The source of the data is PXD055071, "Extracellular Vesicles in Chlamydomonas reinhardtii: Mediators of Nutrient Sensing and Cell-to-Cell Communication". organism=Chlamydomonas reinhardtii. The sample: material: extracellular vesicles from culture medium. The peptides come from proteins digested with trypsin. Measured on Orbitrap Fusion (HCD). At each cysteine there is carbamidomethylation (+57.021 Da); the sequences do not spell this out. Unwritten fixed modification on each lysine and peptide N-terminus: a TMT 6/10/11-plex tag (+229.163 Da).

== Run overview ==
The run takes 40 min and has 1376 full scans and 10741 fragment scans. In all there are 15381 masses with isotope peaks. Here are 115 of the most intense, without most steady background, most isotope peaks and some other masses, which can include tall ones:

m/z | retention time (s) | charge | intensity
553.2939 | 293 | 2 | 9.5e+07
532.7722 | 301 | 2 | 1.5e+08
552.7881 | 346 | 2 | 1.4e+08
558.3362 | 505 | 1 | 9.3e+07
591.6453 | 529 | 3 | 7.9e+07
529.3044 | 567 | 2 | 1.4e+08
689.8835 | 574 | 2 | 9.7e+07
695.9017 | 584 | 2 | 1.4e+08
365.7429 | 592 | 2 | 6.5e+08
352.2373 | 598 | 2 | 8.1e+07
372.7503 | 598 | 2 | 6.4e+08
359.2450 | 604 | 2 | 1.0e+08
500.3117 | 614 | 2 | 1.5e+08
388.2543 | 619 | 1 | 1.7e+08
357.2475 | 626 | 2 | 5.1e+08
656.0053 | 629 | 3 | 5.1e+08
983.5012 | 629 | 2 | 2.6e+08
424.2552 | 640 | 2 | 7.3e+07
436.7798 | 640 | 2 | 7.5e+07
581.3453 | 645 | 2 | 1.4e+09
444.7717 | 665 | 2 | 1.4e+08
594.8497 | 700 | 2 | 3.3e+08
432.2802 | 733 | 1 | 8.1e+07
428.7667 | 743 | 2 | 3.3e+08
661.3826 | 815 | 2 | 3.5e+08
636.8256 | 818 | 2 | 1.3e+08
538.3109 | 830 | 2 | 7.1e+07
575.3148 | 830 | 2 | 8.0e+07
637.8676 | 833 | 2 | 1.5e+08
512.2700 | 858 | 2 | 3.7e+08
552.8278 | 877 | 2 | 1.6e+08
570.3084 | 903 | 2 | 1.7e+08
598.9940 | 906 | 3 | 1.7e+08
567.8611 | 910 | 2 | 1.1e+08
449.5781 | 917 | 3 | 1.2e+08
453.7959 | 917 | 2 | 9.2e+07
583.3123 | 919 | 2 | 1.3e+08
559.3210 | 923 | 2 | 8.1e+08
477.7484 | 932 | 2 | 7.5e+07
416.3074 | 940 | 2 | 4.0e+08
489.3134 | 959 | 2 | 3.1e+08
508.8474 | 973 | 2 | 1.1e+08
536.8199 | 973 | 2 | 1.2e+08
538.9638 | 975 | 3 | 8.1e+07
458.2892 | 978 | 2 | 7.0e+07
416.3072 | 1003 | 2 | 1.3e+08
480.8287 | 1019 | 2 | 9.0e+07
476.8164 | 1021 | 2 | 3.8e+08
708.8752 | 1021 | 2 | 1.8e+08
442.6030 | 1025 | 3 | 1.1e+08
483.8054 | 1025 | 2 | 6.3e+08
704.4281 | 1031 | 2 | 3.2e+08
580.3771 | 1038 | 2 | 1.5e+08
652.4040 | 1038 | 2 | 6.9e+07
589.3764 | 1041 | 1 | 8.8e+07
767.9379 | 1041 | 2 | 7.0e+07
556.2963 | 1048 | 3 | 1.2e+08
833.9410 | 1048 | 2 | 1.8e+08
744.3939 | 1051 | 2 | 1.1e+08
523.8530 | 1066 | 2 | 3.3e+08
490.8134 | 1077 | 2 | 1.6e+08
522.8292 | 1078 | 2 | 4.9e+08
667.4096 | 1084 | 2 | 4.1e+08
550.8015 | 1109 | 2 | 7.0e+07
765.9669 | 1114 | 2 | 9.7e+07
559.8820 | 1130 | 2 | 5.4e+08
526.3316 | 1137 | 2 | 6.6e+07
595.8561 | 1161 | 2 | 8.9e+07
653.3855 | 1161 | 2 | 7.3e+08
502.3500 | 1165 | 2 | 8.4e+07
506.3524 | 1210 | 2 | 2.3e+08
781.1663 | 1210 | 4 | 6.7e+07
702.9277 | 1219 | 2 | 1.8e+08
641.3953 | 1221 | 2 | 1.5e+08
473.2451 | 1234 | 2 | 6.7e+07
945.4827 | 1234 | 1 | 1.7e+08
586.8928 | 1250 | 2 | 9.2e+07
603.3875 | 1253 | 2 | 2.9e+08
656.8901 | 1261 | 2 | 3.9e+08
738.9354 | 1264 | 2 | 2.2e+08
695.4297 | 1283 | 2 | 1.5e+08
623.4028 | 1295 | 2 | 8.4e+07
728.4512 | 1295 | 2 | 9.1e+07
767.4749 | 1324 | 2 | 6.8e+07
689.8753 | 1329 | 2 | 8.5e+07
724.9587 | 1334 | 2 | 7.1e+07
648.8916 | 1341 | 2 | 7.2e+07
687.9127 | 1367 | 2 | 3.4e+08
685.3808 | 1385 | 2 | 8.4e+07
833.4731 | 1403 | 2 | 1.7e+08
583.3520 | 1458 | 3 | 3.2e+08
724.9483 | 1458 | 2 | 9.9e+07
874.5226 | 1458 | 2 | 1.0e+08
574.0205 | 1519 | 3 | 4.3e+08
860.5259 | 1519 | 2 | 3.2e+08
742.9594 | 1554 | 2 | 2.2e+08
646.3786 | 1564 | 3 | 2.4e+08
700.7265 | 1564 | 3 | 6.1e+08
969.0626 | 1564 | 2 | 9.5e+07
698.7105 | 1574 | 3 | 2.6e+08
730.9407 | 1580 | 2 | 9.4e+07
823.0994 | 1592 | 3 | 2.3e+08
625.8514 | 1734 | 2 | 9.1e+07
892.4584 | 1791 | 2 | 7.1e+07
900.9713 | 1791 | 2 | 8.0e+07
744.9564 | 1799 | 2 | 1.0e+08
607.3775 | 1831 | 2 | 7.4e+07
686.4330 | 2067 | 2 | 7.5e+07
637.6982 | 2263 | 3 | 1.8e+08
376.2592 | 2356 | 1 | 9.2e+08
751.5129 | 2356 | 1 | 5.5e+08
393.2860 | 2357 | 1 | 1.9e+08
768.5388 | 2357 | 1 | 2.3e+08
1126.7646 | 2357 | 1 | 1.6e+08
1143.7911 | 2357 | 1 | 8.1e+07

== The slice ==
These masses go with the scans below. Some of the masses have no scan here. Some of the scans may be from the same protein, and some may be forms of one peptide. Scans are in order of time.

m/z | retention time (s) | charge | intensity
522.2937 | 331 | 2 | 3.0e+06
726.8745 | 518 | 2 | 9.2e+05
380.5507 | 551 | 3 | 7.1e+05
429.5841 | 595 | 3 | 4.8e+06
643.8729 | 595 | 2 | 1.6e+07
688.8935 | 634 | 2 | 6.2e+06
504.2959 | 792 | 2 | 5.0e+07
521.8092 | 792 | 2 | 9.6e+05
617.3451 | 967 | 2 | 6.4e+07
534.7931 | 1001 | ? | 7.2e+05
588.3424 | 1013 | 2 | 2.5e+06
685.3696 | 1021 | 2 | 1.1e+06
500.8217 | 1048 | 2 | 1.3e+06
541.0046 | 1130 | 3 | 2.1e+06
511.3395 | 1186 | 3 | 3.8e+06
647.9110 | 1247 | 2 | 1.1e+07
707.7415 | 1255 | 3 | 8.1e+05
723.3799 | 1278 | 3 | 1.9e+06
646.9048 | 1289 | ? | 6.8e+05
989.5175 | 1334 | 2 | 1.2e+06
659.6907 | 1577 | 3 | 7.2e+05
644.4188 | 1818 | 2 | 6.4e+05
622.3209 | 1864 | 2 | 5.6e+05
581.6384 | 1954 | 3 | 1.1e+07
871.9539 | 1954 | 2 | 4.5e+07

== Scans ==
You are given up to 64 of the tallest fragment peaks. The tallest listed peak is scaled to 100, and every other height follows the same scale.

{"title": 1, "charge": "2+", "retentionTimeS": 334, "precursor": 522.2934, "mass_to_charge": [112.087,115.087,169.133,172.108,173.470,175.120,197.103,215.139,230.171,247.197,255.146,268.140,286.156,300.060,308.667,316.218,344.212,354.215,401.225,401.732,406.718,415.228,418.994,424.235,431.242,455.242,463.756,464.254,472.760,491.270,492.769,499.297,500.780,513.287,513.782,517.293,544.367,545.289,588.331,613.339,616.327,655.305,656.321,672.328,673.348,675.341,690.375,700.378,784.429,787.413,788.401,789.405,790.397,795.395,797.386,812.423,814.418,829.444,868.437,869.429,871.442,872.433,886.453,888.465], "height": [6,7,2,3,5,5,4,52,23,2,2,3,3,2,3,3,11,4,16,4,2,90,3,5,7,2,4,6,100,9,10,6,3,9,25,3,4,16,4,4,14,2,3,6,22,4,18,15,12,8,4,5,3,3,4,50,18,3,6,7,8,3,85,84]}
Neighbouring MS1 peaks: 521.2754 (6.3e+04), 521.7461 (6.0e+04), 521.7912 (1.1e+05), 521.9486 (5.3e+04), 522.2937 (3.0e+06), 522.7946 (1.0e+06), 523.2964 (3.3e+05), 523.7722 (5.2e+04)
Interpreted peaks:
- b6++, 415.228
- y2, 215.139
- b6-NH3, 812.423
- precursor-NH3++, 513.782
- whole tag, 230.171
- b5, 673.348
- b3, 545.289
- y7, 700.378
- b4, 616.327
- b1, 344.212
- precursor-H2O++, 513.287
- b2, 431.242
- imm(R-NH3), 112.087
- y5, 499.297
- y6, 613.339
- y3-NH3, 354.215
- a4, 588.331
- b7++, 463.756
- b5-NH3, 656.321
- a1, 316.218
- b6, 829.444
- a3, 517.293
- b6-NH3++, 406.718
- b7-NH3++, 455.242
Best candidate: NSNAGRPV, confident
From: Arf (CHLRE_12g487850v5, A8ILA3)

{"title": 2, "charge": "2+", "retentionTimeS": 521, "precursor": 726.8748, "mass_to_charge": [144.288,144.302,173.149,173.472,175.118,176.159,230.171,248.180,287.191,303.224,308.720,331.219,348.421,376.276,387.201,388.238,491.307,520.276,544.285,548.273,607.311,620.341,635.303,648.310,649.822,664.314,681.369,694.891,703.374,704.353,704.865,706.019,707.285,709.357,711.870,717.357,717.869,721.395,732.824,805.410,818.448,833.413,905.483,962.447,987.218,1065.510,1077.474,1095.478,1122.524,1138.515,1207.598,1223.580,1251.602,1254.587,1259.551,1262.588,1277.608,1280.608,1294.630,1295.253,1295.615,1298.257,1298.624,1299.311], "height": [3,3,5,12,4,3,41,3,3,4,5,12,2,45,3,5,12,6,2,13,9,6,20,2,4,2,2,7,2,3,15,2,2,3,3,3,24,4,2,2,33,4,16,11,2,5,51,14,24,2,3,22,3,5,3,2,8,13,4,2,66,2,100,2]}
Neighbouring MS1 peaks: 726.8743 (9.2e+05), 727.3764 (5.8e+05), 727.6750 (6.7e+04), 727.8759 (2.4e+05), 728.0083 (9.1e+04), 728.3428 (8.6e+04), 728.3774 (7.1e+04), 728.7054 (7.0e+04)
Interpreted peaks:
- b8, 1077.474
- y1, 376.276
- whole tag, 230.171
- y5, 818.448
- y8, 1122.524
- precursor-H2O++, 717.869
- b4, 635.303
- y6, 905.483
- b3, 548.273
- b1, 331.219
- y2, 491.307
- b7, 962.447
- a4, 607.311
- a3, 520.276
- y3, 620.341
- y7, 1065.510
- b2, 388.238
- a1, 303.224
- b6, 833.413
- y4, 721.395
- a6, 805.410
Best candidate: TGCSPTEDK, confident
From: Peptidase S8/S53 domain-containing protein (CHLRE_16g685250v5, A0A2K3CUS3)

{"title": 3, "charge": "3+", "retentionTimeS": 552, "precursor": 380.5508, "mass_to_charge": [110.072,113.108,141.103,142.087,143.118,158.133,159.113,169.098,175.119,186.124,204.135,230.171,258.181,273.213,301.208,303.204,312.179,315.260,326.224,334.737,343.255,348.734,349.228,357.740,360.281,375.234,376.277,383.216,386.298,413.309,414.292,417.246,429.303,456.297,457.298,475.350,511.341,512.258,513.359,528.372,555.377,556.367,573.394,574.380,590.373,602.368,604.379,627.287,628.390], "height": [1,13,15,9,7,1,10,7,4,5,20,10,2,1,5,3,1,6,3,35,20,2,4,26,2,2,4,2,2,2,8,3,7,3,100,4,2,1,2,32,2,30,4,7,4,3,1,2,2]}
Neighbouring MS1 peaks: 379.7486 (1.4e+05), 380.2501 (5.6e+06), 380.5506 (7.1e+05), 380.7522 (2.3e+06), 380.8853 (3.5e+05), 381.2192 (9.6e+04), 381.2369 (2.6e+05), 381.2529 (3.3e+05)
Interpreted peaks:
- whole tag, 230.171
- b2, 414.292
- b1, 301.208
- y1, 175.119
- y3, 383.216
- a2, 386.298
- y5, 627.287
- b4, 628.390
- b3, 513.359
- imm(H), 110.072
- y2, 312.179
- y4, 512.258
- a1, 273.213
Best candidate: ALVDEAHR, fairly confident
From: 1,4-alpha-glucan branching enzyme (CHLRE_10g444700v5, A0A2K3DAR1)

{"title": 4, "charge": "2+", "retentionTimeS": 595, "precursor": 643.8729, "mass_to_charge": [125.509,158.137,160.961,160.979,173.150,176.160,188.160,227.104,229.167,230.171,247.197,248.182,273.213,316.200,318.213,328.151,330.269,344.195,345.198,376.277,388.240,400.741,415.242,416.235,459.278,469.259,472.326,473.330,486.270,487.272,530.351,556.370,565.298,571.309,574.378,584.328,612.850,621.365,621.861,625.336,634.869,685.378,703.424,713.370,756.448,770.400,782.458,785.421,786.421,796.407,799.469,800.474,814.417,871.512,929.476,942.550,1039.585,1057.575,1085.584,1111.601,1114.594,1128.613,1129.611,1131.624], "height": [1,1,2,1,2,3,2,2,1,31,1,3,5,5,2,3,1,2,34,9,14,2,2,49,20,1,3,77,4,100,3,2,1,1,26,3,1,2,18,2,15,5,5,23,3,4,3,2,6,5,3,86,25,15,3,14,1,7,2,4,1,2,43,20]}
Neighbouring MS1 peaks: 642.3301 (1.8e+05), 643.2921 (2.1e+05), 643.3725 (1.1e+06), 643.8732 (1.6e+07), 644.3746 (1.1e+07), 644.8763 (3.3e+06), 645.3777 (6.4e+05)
Interpreted peaks:
- b3, 487.272
- y5, 800.474
- y2, 473.330
- b2, 416.235
- b1, 345.198
- whole tag, 230.171
- y3, 574.378
- b6, 814.417
- b5, 713.370
- a3, 459.278
- y6, 871.512
- precursor-H2O++, 634.869
- y7, 942.550
- a2, 388.240
- y1, 376.277
- a6, 786.421
- y4, 703.424
- a5, 685.378
- b6-H2O, 796.407
- PET internal, 328.151
- y5-H2O, 782.458
- b4, 584.328
- y5++, 400.741
- y3-H2O, 556.370
- PE internal, 227.104
- b3-H2O, 469.259
Best candidate: DAAPETPK, confident
From: 3-hydroxyacyl-[acyl-carrier-protein] dehydratase (CHLRE_03g208050v5, A0A2K3DYV4)

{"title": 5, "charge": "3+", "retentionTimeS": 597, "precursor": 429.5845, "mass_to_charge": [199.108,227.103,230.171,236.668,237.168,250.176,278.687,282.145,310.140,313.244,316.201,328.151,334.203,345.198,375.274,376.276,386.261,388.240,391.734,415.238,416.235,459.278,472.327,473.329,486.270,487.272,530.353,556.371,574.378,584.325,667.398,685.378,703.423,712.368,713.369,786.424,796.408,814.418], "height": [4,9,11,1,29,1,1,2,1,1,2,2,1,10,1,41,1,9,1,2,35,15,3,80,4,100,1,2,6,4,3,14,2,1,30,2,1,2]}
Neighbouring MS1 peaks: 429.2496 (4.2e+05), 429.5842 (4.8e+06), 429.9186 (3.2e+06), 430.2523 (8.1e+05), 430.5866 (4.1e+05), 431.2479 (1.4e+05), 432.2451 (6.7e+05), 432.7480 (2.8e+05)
The same neutral mass as scan 4, at another charge and at about the same time. Shared peaks include that scan's b3, b4, b5, b6, y1, y2, y3 and y4.
Interpreted peaks:
- b3, 487.272
- y2, 473.329
- y1, 376.276
- b2, 416.235
- b5, 713.369
- y2++, 237.168
- a3, 459.278
- a5, 685.378
- whole tag, 230.171
- b1, 345.198
- PE internal, 227.103
- a2, 388.240
- y3, 574.378
- TP internal, 199.108
- b4, 584.325
- PET internal, 328.151
- a6, 786.424
- b6, 814.418
- y4, 703.423
- y3-H2O, 556.371
- b6-H2O, 796.408
- y5-H2O++, 391.734
- PET-H2O internal, 310.140
- y3-H2O++, 278.687
Best candidate: DAAPETPK, confident
From: 3-hydroxyacyl-[acyl-carrier-protein] dehydratase (CHLRE_03g208050v5, A0A2K3DYV4)

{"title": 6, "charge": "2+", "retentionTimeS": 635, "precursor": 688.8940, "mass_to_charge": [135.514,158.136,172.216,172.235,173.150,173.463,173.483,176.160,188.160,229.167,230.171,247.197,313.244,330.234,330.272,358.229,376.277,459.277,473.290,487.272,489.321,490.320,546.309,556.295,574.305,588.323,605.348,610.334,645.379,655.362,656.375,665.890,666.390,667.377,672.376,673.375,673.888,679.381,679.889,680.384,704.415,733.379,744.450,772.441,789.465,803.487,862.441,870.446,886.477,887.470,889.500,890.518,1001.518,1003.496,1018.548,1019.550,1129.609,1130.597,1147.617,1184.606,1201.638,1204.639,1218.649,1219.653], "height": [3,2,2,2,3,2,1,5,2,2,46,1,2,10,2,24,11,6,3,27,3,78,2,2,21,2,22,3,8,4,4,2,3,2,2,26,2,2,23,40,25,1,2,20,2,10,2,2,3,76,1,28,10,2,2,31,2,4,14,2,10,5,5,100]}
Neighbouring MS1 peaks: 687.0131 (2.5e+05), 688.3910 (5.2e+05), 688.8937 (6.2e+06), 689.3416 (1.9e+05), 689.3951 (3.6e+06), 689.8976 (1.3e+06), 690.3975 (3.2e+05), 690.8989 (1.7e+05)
Interpreted peaks:
- y2, 490.320
- b6, 887.470
- whole tag, 230.171
- precursor-NH3++, 680.384
- y6, 890.518
- b2, 487.272
- b4, 673.375
- y4, 704.415
- b1, 358.229
- precursor-H2O++, 679.889
- y3, 605.348
- b3, 574.305
- b5, 772.441
- y1, 376.277
- y5, 803.487
- b7, 1001.518
- a1, 330.234
- a4, 645.379
- a2, 459.277
- b4-H2O, 655.362
- y2-NH3, 473.290
- b3-H2O, 556.295
- a3, 546.309
- a5, 744.450
- y3-NH3, 588.323
- b6-NH3, 870.446
Best candidate: QESVVDNK, confident
From: Small ribosomal subunit protein uS3c (rps3, A0A218N8I0)

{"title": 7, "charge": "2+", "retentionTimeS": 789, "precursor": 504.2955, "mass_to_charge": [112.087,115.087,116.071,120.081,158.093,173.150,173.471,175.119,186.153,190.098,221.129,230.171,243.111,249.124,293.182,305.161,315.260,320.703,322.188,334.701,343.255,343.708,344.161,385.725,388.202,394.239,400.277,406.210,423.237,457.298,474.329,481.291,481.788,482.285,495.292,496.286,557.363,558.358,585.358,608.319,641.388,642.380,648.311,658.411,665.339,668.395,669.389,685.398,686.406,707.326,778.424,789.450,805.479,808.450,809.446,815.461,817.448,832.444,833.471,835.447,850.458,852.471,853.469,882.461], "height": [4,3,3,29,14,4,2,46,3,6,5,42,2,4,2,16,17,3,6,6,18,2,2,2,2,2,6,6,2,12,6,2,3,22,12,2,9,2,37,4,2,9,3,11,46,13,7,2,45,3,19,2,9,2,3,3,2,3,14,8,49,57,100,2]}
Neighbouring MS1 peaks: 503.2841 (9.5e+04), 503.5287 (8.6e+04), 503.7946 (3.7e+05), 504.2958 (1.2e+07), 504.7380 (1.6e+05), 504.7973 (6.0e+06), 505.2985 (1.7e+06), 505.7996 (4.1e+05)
Interpreted peaks:
- y6, 665.339
- y1, 175.119
- b5, 686.406
- whole tag, 230.171
- b4, 585.358
- imm(F), 120.081
- b1, 343.255
- a1, 315.260
- y2-NH3, 305.161
- y1-NH3, 158.093
- b6, 833.471
- b5-H2O, 668.395
- b3, 457.298
- precursor-H2O++, 495.292
- a5, 658.411
- a4, 557.363
- a6, 805.479
- y2, 322.188
- b2, 400.277
- y3-NH3, 406.210
- TF-CO internal, 221.129
- imm(R-NH3), 112.087
- y5, 608.319
- TF internal, 249.124
- b6-H2O, 815.461
- y6-NH3, 648.311
- y3, 423.237
- GGQ internal, 243.111
Best candidate: IGGQTFR, confident
From: Uncharacterized protein (CHLRE_11g467594v5, A8JA61)

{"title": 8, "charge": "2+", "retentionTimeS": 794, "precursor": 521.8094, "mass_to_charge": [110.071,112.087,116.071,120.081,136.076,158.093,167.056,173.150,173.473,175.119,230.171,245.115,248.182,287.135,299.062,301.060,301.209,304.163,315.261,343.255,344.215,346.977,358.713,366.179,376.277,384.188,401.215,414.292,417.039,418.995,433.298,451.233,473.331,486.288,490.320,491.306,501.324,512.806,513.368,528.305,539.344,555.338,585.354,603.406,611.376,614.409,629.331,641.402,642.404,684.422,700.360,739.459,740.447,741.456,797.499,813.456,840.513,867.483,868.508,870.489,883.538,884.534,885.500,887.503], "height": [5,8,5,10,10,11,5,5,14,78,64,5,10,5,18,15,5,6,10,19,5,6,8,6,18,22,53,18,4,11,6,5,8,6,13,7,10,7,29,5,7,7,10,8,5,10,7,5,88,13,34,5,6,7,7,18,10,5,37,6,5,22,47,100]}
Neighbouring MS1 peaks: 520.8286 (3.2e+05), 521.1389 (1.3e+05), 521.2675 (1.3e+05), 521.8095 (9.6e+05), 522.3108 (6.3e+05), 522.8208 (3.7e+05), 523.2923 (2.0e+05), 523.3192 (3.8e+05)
Interpreted peaks:
- b4, 642.404
- y1, 175.119
- whole tag, 230.171
- y3, 401.215
- b6, 868.508
- y6, 700.360
- b3, 513.368
- y3-NH3, 384.188
- b1, 343.255
- b2, 414.292
- y1-NH3, 158.093
- a1, 315.261
- a4, 614.409
- imm(R-NH3), 112.087
- precursor-H2O++, 512.806
- y5, 629.331
- y2, 304.163
- b5, 739.459
- y2-NH3, 287.135
Best candidate: LAVEPER, confident
From: Fungal lipase-type domain-containing protein (CHLRE_09g391838v5, A0A2K3DE69)

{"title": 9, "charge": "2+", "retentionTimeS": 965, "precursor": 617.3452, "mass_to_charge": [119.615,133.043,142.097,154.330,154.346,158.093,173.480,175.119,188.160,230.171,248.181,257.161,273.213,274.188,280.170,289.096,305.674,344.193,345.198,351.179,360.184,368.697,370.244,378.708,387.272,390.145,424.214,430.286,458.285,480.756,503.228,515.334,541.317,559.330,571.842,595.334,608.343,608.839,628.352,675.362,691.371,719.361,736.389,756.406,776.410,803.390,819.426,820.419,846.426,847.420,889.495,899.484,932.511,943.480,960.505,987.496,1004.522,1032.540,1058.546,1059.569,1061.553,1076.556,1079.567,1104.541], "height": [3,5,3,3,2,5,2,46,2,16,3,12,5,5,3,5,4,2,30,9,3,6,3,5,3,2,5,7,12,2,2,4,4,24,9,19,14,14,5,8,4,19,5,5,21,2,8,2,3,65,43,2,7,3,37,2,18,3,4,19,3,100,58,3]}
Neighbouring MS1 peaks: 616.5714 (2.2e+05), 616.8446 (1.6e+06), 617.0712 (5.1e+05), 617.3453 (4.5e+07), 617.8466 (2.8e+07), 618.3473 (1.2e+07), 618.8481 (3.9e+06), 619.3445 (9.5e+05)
Interpreted peaks:
- b5, 847.420
- y1, 175.119
- y7, 889.495
- b6, 960.505
- b1, 345.198
- b3, 559.330
- y6, 776.410
- b7, 1059.569
- b4, 719.361
- whole tag, 230.171
- precursor-NH3++, 608.839
- precursor-H2O++, 608.343
- y2-NH3, 257.161
- b2, 458.285
- y5, 675.362
- a5, 819.426
- a2, 430.286
- a6, 932.511
- CQ internal, 289.096
- imm(C(cam)), 133.043
- y1-NH3, 158.093
- y2, 274.188
- b3-H2O, 541.317
- a4, 691.371
- y4, 515.334
- y3-NH3, 370.244
- y3, 387.272
- b6-NH3, 943.480
- TCQ internal, 390.145
- ITCQ internal, 503.228
Best candidate: DITCQIVR, confident
From: Large ribosomal subunit protein uL18 C-terminal eukaryotes domain-containing protein (CHLRE_14g621450v5, A8HP55)

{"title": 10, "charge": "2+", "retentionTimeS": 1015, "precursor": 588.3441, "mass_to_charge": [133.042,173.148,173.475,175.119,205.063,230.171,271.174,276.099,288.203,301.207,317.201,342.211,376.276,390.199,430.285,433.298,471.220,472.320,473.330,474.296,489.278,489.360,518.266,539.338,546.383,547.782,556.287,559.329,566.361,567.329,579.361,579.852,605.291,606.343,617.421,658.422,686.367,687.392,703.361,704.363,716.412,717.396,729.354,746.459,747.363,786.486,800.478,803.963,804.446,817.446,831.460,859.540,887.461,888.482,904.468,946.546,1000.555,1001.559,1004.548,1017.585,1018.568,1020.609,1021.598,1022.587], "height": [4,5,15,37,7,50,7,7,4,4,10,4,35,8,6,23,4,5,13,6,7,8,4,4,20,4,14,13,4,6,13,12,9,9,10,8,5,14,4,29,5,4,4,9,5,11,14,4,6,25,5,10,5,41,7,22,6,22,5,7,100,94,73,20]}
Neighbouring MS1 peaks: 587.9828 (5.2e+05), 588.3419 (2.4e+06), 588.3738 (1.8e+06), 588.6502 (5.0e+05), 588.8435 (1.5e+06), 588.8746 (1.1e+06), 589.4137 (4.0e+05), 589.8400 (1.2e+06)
Interpreted peaks:
- whole tag, 230.171
- b6, 888.482
- y1, 175.119
- b4, 704.363
- b5, 817.446
- b7, 1001.559
- y7, 786.486
- b3, 605.291
- b1, 390.199
- y6, 658.422
- y2-NH3, 271.174
- y4, 472.320
- imm(C(cam)), 133.042
- y3-NH3, 342.211
- y2, 288.203
- b2, 518.266
Best candidate: CQSVLAIR, confident
From: Uncharacterized protein (CHLRE_02g077850v5, A0A2K3E0A7)

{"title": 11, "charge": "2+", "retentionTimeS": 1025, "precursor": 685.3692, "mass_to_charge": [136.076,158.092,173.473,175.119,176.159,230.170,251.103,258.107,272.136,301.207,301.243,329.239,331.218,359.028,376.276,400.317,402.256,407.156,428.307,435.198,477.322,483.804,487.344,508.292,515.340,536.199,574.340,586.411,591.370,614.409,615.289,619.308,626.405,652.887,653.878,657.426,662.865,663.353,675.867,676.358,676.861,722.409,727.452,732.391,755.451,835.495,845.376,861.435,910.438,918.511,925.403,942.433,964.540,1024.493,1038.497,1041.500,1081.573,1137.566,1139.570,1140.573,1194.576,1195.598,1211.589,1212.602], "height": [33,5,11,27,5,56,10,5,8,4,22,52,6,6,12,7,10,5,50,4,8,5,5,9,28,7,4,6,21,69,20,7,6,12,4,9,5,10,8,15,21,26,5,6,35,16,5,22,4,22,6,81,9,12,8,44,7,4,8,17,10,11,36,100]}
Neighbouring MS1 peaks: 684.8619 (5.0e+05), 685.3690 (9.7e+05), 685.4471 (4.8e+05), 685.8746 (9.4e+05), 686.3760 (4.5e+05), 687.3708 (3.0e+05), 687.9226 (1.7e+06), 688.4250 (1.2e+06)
Interpreted peaks:
- y7, 942.433
- whole tag, 230.170
- b1, 329.239
- b2, 428.307
- y8, 1041.500
- b5, 755.451
- imm(Y), 136.076
- y1, 175.119
- b6, 918.511
- a1, 301.243
- precursor-NH3++, 676.861
- y4, 615.289
- precursor-H2O++, 676.358
- y2-NH3, 272.136
- a2, 400.317
- b7, 1081.573
- y7-NH3, 925.403
- b4, 626.405
- y1-NH3, 158.092
- a5, 727.452
- y6, 845.376
- y3-NH3, 435.198
Best candidate: VVPTEYYNR, confident
From: Uncharacterized protein (CHLRE_08g358579v5, A0A2K3DGA3)

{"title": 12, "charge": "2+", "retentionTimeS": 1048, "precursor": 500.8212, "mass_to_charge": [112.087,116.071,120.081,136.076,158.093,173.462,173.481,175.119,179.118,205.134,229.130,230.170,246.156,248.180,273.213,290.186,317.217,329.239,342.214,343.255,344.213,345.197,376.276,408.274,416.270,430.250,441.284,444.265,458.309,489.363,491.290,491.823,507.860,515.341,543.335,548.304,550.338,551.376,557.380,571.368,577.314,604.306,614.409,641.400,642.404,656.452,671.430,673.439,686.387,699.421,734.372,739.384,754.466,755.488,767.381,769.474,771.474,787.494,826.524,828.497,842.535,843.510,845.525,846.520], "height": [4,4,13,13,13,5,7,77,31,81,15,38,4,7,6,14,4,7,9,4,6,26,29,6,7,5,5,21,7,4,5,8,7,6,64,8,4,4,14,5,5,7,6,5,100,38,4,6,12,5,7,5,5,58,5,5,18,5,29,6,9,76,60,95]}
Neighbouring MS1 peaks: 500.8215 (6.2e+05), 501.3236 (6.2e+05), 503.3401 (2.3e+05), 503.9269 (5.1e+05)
Interpreted peaks:
- b4, 642.404
- y1, 175.119
- b3, 543.335
- b5, 755.488
- y6, 656.452
- whole tag, 230.170
- b6, 826.524
- b1, 345.197
- b2, 444.265
- y2-NH3, 229.130
- y5, 557.380
- y1-NH3, 158.093
- y3-NH3, 342.214
- y4, 458.309
- a2, 416.270
- a4, 614.409
- a3, 515.341
- y4-NH3, 441.284
- imm(R-NH3), 112.087
- y2, 246.156
Best candidate: DVVVLAR, confident
From: Phosphoenolpyruvate carboxylase 1 (Ppc1, P81831)

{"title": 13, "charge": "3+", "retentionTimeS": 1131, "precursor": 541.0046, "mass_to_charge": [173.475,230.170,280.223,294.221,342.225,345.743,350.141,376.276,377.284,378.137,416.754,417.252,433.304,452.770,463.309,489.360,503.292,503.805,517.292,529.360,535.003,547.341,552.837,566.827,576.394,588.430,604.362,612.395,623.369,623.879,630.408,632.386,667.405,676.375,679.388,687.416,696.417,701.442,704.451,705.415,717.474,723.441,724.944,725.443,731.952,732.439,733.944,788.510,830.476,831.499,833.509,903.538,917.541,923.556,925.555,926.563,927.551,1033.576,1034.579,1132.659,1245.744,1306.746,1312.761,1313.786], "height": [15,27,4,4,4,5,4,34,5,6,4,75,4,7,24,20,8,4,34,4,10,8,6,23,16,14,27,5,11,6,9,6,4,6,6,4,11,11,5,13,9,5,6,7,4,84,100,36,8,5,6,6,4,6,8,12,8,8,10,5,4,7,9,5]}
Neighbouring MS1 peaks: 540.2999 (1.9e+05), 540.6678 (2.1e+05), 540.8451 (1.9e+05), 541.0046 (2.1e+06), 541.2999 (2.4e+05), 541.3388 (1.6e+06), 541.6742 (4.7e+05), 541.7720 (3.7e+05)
Interpreted peaks:
- b3++, 417.252
- y5, 788.510
- b5++, 517.292
- y1, 376.276
- whole tag, 230.170
- b6++, 566.827
- y2, 489.360
- y3, 588.430
- b7++, 623.369
- b2-NH3, 701.442
- y7, 1034.579
- precursor-H2O+++, 535.003
- y4, 717.474
- b5, 1033.576
- b4++, 452.770
- b3, 833.509
- y6, 903.538
- b6, 1132.659
- b7, 1245.744
- b1++, 294.221
Best candidate: KMDAEVLK, confident
From: Large ribosomal subunit protein uL18 C-terminal eukaryotes domain-containing protein (CHLRE_14g621450v5, A8HP55)

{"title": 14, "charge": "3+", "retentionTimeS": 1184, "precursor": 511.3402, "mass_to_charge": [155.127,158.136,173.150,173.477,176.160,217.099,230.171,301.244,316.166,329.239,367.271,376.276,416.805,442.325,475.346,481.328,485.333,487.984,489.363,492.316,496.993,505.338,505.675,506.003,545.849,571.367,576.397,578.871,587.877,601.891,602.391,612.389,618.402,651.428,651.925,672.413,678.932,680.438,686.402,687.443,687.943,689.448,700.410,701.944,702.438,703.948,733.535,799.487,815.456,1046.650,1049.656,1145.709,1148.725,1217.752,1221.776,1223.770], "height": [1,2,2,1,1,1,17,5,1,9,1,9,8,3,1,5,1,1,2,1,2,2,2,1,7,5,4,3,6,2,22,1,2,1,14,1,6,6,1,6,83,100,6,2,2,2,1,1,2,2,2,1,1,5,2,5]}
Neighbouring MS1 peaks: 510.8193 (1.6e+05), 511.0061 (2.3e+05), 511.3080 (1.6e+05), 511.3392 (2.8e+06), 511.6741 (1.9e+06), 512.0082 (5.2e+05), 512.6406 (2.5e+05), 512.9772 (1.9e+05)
Interpreted peaks:
- y6++, 602.391
- whole tag, 230.171
- y1, 376.276
- b1, 329.239
- y3++, 416.805
- y5++, 545.849
- b4, 700.410
- y4++, 481.328
- a1, 301.244
- b3, 571.367
- b6++, 578.871
- b2, 442.325
- precursor-H2O+++ M+1, 505.675
- precursor-H2O+++, 505.338
- a4, 672.413
- y2, 733.535
- y2++, 367.271
Best candidate: VLEEVKK, confident
From: Peptidase S8/S53 domain-containing protein (CHLRE_16g685250v5, A0A2K3CUS3)

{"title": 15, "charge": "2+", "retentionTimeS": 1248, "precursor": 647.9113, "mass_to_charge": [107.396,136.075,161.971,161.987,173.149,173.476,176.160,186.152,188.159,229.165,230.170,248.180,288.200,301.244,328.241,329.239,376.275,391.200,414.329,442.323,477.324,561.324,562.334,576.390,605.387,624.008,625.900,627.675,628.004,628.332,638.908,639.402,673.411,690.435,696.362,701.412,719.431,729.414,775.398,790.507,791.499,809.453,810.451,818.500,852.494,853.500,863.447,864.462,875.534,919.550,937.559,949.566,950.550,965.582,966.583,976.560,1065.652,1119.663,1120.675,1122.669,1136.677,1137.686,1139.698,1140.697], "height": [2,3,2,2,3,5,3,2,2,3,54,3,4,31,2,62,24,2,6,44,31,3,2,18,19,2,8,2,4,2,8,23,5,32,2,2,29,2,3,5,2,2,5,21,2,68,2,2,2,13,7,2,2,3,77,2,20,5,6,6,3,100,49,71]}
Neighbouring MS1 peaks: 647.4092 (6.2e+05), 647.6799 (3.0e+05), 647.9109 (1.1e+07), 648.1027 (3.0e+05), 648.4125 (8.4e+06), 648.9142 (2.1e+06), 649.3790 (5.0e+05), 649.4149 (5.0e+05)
Interpreted peaks:
- y6, 966.583
- y5, 853.500
- b1, 329.239
- whole tag, 230.170
- b2, 442.323
- y4, 690.435
- a1, 301.244
- y2, 477.324
- b4, 719.431
- y1, 376.275
- precursor-NH3++, 639.402
- b5, 818.500
- b3, 605.387
- y3, 576.390
- b6, 919.550
- precursor-H2O++, 638.908
- a2, 414.329
- a5, 790.507
- y4-NH3, 673.411
- imm(Y), 136.075
- IYN internal, 391.200
Best candidate: VIYNVTK, confident
From: Uncharacterized protein (CHLRE_02g077850v5, A0A2K3E0A7)

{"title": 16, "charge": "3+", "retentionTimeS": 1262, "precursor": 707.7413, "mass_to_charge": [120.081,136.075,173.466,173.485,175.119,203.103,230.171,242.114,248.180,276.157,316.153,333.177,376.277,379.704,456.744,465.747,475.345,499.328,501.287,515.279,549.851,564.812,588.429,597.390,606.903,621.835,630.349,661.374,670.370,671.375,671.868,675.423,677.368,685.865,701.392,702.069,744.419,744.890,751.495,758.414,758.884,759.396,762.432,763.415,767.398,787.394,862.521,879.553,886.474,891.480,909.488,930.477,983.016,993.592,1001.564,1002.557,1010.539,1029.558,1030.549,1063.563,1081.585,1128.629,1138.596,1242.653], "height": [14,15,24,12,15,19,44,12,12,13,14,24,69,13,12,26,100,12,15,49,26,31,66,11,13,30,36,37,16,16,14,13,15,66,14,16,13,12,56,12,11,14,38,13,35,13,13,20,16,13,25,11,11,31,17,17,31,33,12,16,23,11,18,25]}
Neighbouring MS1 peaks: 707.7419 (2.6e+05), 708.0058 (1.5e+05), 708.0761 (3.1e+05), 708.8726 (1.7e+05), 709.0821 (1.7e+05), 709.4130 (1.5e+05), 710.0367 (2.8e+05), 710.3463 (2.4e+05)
Interpreted peaks:
- y2, 475.345
- y1, 376.277
- y3, 588.429
- b10++, 685.865
- y4, 751.495
- b7++, 515.279
- whole tag, 230.171
- b11++, 767.398
- b7, 1029.558
- y6, 993.592
- b8++, 564.812
- b9++, 621.835
- b6++, 465.747
- b9, 1242.653
- y5, 879.553
- a7, 1001.564
- precursor-NH3+++, 702.069
- imm(Y), 136.075
- b4++, 379.704
- y5-NH3, 862.521
- b6-H2O++, 456.744
- b11-NH3++, 758.884
- b8, 1128.629
- b6, 930.477
Best candidate: RQEDATVVNQYIVK, confident
From: Uncharacterized protein (CHLRE_04g225200v5, A0A2K3DUK2)

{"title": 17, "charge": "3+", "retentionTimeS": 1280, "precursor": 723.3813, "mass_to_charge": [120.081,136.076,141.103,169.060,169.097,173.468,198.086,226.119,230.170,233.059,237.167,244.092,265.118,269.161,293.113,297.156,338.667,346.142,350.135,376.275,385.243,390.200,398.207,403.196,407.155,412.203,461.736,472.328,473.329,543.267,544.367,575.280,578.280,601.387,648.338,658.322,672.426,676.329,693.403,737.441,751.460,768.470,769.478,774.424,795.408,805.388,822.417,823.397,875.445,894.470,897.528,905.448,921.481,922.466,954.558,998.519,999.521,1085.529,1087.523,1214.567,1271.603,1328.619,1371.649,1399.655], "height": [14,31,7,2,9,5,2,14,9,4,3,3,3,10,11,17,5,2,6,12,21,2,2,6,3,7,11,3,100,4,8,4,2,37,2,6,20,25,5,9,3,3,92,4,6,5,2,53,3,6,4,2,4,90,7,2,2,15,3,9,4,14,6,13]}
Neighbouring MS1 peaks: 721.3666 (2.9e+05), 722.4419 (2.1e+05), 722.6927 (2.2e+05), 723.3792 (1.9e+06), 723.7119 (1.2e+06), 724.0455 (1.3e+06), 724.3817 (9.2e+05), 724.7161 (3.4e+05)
Interpreted peaks:
- y2, 473.329
- y6, 769.478
- b6, 922.466
- b5, 823.397
- y4, 601.387
- imm(Y), 136.076
- b4, 676.329
- y6++, 385.243
- y5, 672.426
- GAPA internal, 297.156
- b7, 1085.529
- GAP internal, 226.119
- imm(F), 120.081
- b10, 1328.619
- b11, 1399.655
- y1, 376.275
- YE internal, 293.113
- whole tag, 230.170
- b8, 1214.567
- AP internal, 169.097
- y3, 544.367
- y9, 954.558
- AP-CO internal, 141.103
- a5, 795.408
- YEG internal, 350.135
- a11, 1371.649
- a6, 894.470
- b4-H2O, 658.322
- b5-H2O, 805.388
- b3, 575.280
- y8, 897.528
- b9, 1271.603
- EGG internal, 244.092
- y2++, 237.167
- YE-CO internal, 265.118
- YEGG internal, 407.155
- b6-NH3, 905.448
- a4, 648.338
- b1, 390.200
Best candidate: CANTFVYEGGAPAGAPK, confident
From: Uncharacterized protein (CHLRE_06g273600v5, A8HVK4)

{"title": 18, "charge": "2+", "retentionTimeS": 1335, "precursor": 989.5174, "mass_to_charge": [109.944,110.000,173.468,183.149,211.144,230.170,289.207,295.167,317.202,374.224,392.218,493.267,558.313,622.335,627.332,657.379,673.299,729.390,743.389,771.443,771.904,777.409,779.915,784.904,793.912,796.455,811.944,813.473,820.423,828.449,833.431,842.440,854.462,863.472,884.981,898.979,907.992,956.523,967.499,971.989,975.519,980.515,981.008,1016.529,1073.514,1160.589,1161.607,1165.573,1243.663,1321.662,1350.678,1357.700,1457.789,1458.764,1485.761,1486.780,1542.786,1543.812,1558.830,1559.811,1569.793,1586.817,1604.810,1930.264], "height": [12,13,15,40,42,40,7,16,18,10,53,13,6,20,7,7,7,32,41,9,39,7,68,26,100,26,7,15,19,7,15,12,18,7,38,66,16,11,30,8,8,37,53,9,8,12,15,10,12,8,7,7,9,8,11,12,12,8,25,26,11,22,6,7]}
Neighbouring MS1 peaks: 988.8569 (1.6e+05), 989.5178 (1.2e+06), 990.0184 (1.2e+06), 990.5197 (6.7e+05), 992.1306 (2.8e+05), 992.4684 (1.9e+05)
Interpreted peaks: -
Best candidate: not identified

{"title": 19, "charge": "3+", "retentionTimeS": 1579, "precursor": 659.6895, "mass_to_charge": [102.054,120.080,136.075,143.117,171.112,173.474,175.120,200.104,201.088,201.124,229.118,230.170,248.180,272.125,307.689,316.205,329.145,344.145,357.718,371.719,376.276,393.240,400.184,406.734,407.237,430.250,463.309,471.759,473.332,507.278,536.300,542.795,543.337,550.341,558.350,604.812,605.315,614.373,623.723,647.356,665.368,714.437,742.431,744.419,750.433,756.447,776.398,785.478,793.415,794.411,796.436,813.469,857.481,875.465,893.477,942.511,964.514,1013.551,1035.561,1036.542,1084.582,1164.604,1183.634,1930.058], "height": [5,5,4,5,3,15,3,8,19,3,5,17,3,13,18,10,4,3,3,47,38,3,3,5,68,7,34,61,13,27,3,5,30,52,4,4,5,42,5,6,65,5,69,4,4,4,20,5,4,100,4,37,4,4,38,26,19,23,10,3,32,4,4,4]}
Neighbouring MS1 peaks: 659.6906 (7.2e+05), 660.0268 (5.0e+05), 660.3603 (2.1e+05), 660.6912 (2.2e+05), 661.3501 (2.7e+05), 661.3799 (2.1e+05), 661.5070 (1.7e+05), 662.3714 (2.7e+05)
Interpreted peaks:
- y5, 794.411
- b5, 742.431
- y4, 665.368
- y3, 550.341
- b4, 614.373
- y1, 376.276
- y6, 893.477
- b6, 813.469
- y2, 463.309
- b9, 1084.582
- b3, 543.337
- b7, 942.511
- b8, 1013.551
- y5-H2O, 776.398
- AE internal, 201.088
- y7, 964.514
- whole tag, 230.170
- AEA internal, 272.125
- y8, 1035.561
- AQ internal, 200.104
- b2, 430.250
- y4-H2O, 647.356
- a5, 714.437
- AV-CO internal, 143.117
- a6, 785.478
- imm(E), 102.054
- VE internal, 229.118
- b6-NH3, 796.436
- y9, 1164.604
- QAE internal, 329.145
- y6-H2O, 875.465
- AQAE internal, 400.184
- VED internal, 344.145
- AV internal, 171.112
- VE-CO internal, 201.124
Best candidate: EALAQAEAAVEDSSK, confident
From: Uncharacterized protein (CHLRE_04g225200v5, A0A2K3DUK2)

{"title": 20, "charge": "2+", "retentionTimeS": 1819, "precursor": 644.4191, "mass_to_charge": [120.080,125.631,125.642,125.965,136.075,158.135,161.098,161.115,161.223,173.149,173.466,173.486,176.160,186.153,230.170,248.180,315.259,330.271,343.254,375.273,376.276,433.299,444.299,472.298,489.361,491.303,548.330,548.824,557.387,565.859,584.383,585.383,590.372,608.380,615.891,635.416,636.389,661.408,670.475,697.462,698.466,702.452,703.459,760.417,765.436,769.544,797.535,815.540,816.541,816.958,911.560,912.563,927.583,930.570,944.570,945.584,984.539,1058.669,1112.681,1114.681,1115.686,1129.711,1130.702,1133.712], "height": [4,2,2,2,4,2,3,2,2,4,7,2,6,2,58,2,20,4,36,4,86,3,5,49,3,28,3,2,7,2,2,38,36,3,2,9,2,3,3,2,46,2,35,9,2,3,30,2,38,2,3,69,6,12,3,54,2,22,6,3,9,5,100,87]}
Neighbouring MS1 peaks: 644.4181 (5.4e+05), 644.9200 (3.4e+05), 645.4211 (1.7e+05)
Interpreted peaks:
- y1, 376.276
- b6, 912.563
- whole tag, 230.170
- y6, 945.584
- b2, 472.298
- b4, 698.466
- b3, 585.383
- y5, 816.541
- b1, 343.254
- y3, 590.372
- y4, 703.459
- b5, 797.535
- y2, 491.303
- a1, 315.259
- precursor-H2O++, 635.416
- a3, 557.387
- a2, 444.299
- a4, 670.475
- a5, 769.544
Best candidate: IELLVDK, fairly confident; LELLVDK, doubtful
Leucine and isoleucine cannot be told apart here.
From: Uncharacterized protein (CHLRE_04g225900v5, A8IT75)

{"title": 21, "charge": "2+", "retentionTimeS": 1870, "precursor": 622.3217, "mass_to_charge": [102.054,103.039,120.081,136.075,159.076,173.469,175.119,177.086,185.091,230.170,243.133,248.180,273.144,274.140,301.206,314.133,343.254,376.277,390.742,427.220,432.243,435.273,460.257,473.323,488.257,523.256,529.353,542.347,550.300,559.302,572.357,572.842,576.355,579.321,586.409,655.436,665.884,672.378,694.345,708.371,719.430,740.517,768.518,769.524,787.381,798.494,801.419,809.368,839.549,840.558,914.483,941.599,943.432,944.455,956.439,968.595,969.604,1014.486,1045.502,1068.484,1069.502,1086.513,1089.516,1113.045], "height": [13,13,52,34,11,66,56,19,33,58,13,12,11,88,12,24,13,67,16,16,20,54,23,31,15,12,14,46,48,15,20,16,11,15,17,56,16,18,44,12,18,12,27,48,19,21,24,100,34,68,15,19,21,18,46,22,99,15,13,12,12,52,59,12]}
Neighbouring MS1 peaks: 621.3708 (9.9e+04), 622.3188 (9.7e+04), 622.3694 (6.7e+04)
Interpreted peaks:
- b5, 809.368
- whole tag, 230.170
- y1, 175.119
- y3, 435.273
- imm(F), 120.081
- y4, 550.300
- b6, 956.439
- b4, 694.345
- y7, 943.432
- b2, 432.243
- b3, 579.321
- b1, 301.206
- b7, 1069.502
Best candidate: AMFDDFLR, confident
From: Peptidase S8/S53 domain-containing protein (CHLRE_16g685250v5, A0A2K3CUS3)

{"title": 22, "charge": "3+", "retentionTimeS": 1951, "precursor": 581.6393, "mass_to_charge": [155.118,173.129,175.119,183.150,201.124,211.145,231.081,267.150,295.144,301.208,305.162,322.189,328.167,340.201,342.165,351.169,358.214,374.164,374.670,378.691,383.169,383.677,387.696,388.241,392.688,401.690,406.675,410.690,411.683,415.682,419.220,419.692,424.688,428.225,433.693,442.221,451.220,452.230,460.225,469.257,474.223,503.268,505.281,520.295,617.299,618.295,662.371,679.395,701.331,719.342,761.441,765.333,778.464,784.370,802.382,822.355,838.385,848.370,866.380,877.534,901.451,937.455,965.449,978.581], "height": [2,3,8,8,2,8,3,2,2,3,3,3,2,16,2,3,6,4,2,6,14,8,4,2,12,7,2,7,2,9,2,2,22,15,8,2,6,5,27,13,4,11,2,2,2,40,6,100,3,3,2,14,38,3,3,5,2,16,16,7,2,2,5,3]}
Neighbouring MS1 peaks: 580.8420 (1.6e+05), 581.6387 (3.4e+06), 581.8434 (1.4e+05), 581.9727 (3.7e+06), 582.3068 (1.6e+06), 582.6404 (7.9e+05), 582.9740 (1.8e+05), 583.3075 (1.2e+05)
Interpreted peaks:
- y5, 679.395
- b4, 618.295
- y6, 778.464
- b6-H2O, 848.370
- b6, 866.380
- y5++, 340.201
- b5, 765.333
- y3, 469.257
- b3, 503.268
- PL internal, 211.145
- y1, 175.119
- PL-CO internal, 183.150
- y7, 877.534
- y5-NH3, 662.371
- PLF internal, 358.214
- y3-NH3, 452.230
- b7, 965.449
- y2-NH3, 305.162
- TV-CO internal, 173.129
- b5-CH4SO, 701.331
- y8, 978.581
- b6-CH4SO, 802.382
- y2, 322.189
- b1, 301.208
- a6, 838.385
- b2, 388.241
- FF-CO internal, 267.150
- b7-CH4SO, 901.451
- y6-NH3, 761.441
- PLFF internal, 505.281
- FF internal, 295.144
- a7, 937.455
- TV internal, 201.124
Best candidate: ASDDM[+15.9949]TVVPLFFR, confident
From: Uncharacterized protein (CHLRE_02g077850v5, A0A2K3E0A7)

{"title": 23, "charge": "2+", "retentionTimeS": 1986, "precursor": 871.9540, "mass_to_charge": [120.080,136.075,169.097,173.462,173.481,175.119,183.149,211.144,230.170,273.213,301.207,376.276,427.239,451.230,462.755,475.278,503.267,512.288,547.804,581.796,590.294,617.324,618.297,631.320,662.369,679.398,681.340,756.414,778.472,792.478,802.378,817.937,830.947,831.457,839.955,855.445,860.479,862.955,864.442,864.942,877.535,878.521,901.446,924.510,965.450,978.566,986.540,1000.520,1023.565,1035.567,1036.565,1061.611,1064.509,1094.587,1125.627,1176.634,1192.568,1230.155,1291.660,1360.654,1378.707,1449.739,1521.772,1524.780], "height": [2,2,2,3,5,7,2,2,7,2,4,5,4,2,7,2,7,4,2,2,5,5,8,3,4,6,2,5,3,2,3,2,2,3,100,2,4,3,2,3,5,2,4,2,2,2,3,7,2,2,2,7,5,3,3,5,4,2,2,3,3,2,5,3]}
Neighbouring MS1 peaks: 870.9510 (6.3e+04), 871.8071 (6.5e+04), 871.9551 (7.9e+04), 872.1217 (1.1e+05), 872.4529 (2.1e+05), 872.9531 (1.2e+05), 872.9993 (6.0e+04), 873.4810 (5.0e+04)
The same neutral mass as scan 22, at another charge. The peaks in common include scan 22's b3, b4, b7, y1, y5, y6, y7 and y8.
Interpreted peaks:
- precursor-CH4SO++, 839.955
- b4, 618.297
- b3, 503.267
- b8-CH4SO, 1000.520
- whole tag, 230.170
- y1, 175.119
- y5, 679.398
- y7, 877.535
- b8, 1064.509
- b7-CH4SO, 901.446
- b1, 301.207
- y5-NH3, 662.369
- y12-CH4SO, 1378.707
- b6-CH4SO, 802.378
- precursor-H2O++, 862.955
- y6, 778.472
- y9, 1125.627
- b7, 965.450
- a1, 273.213
- y8, 978.566
- a3, 475.278
- imm(F), 120.080
Best candidate: ASDDM[+15.9949]TVVPLFFR, confident
From: Uncharacterized protein (CHLRE_02g077850v5, A0A2K3E0A7)

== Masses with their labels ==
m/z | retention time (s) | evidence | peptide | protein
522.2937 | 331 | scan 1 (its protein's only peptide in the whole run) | NSNAGRPV | Arf (A8ILA3) (rests on one peptide)
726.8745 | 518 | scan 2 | TGCSPTEDK | Peptidase S8/S53 domain-containing protein (A0A2K3CUS3)
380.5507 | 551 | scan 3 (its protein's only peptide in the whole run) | ALVDEAHR | 1,4-alpha-glucan branching enzyme (A0A2K3DAR1) (rests on one peptide)
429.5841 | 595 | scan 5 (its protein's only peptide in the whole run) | DAAPETPK | 3-hydroxyacyl-[acyl-carrier-protein] dehydratase (A0A2K3DYV4) (rests on one peptide)
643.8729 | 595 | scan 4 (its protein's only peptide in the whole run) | DAAPETPK | 3-hydroxyacyl-[acyl-carrier-protein] dehydratase (A0A2K3DYV4) (rests on one peptide)
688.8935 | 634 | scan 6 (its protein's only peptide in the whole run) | QESVVDNK | rps3 (rests on one peptide)
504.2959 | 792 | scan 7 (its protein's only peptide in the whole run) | IGGQTFR | Uncharacterized protein (A8JA61) (rests on one peptide)
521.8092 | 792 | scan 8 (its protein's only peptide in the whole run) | LAVEPER | Fungal lipase-type domain-containing protein (A0A2K3DE69) (rests on one peptide)
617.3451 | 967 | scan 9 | DITCQIVR | Large ribosomal subunit protein uL18 C-terminal eukaryotes domain-containing protein (A8HP55)
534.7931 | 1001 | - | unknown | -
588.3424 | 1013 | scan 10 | CQSVLAIR | Uncharacterized protein (A0A2K3E0A7)
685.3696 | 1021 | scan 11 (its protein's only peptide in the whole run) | VVPTEYYNR | Uncharacterized protein (A0A2K3DGA3) (rests on one peptide)
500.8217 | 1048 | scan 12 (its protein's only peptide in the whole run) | DVVVLAR | Ppc1 (rests on one peptide)
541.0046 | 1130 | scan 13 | KMDAEVLK | Large ribosomal subunit protein uL18 C-terminal eukaryotes domain-containing protein (A8HP55)
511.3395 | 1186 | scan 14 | VLEEVKK | Peptidase S8/S53 domain-containing protein (A0A2K3CUS3)
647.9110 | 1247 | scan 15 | VIYNVTK | Uncharacterized protein (A0A2K3E0A7)
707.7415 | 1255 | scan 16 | RQEDATVVNQYIVK | Uncharacterized protein (A0A2K3DUK2)
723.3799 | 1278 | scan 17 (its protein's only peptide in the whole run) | CANTFVYEGGAPAGAPK | Uncharacterized protein (A8HVK4) (rests on one peptide)
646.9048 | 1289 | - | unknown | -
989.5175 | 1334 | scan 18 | unknown | -
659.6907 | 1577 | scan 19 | EALAQAEAAVEDSSK | Uncharacterized protein (A0A2K3DUK2)
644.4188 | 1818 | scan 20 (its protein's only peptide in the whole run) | IELLVDK | Uncharacterized protein (A8IT75) (rests on one peptide)
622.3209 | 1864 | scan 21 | AMFDDFLR | Peptidase S8/S53 domain-containing protein (A0A2K3CUS3)
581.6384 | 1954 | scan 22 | ASDDM[+15.9949]TVVPLFFR | Uncharacterized protein (A0A2K3E0A7)
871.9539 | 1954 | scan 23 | ASDDM[+15.9949]TVVPLFFR | Uncharacterized protein (A0A2K3E0A7)

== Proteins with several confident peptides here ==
- Scans 2, 14 and 21: 3 peptides of Peptidase S8/S53 domain-containing protein (CHLRE_16g685250v5, A0A2K3CUS3). These scans cover residues 140-146 and 978-994 of its 1532 residues.
- Scans 9 and 13: 2 peptides of Large ribosomal subunit protein uL18 C-terminal eukaryotes domain-containing protein (CHLRE_14g621450v5, A8HP55). These scans cover residues 59-66 and 189-196 of its 293 residues.
- Scans 10, 15, 22 and 23: 3 peptides of Uncharacterized protein (CHLRE_02g077850v5, A0A2K3E0A7). These scans cover residues 634-646, 688-694 and 699-706 of its 783 residues.
- Scans 16 and 19: 2 peptides of Uncharacterized protein (CHLRE_04g225200v5, A0A2K3DUK2). These scans cover residues 524-537 and 639-653 of its 1268 residues.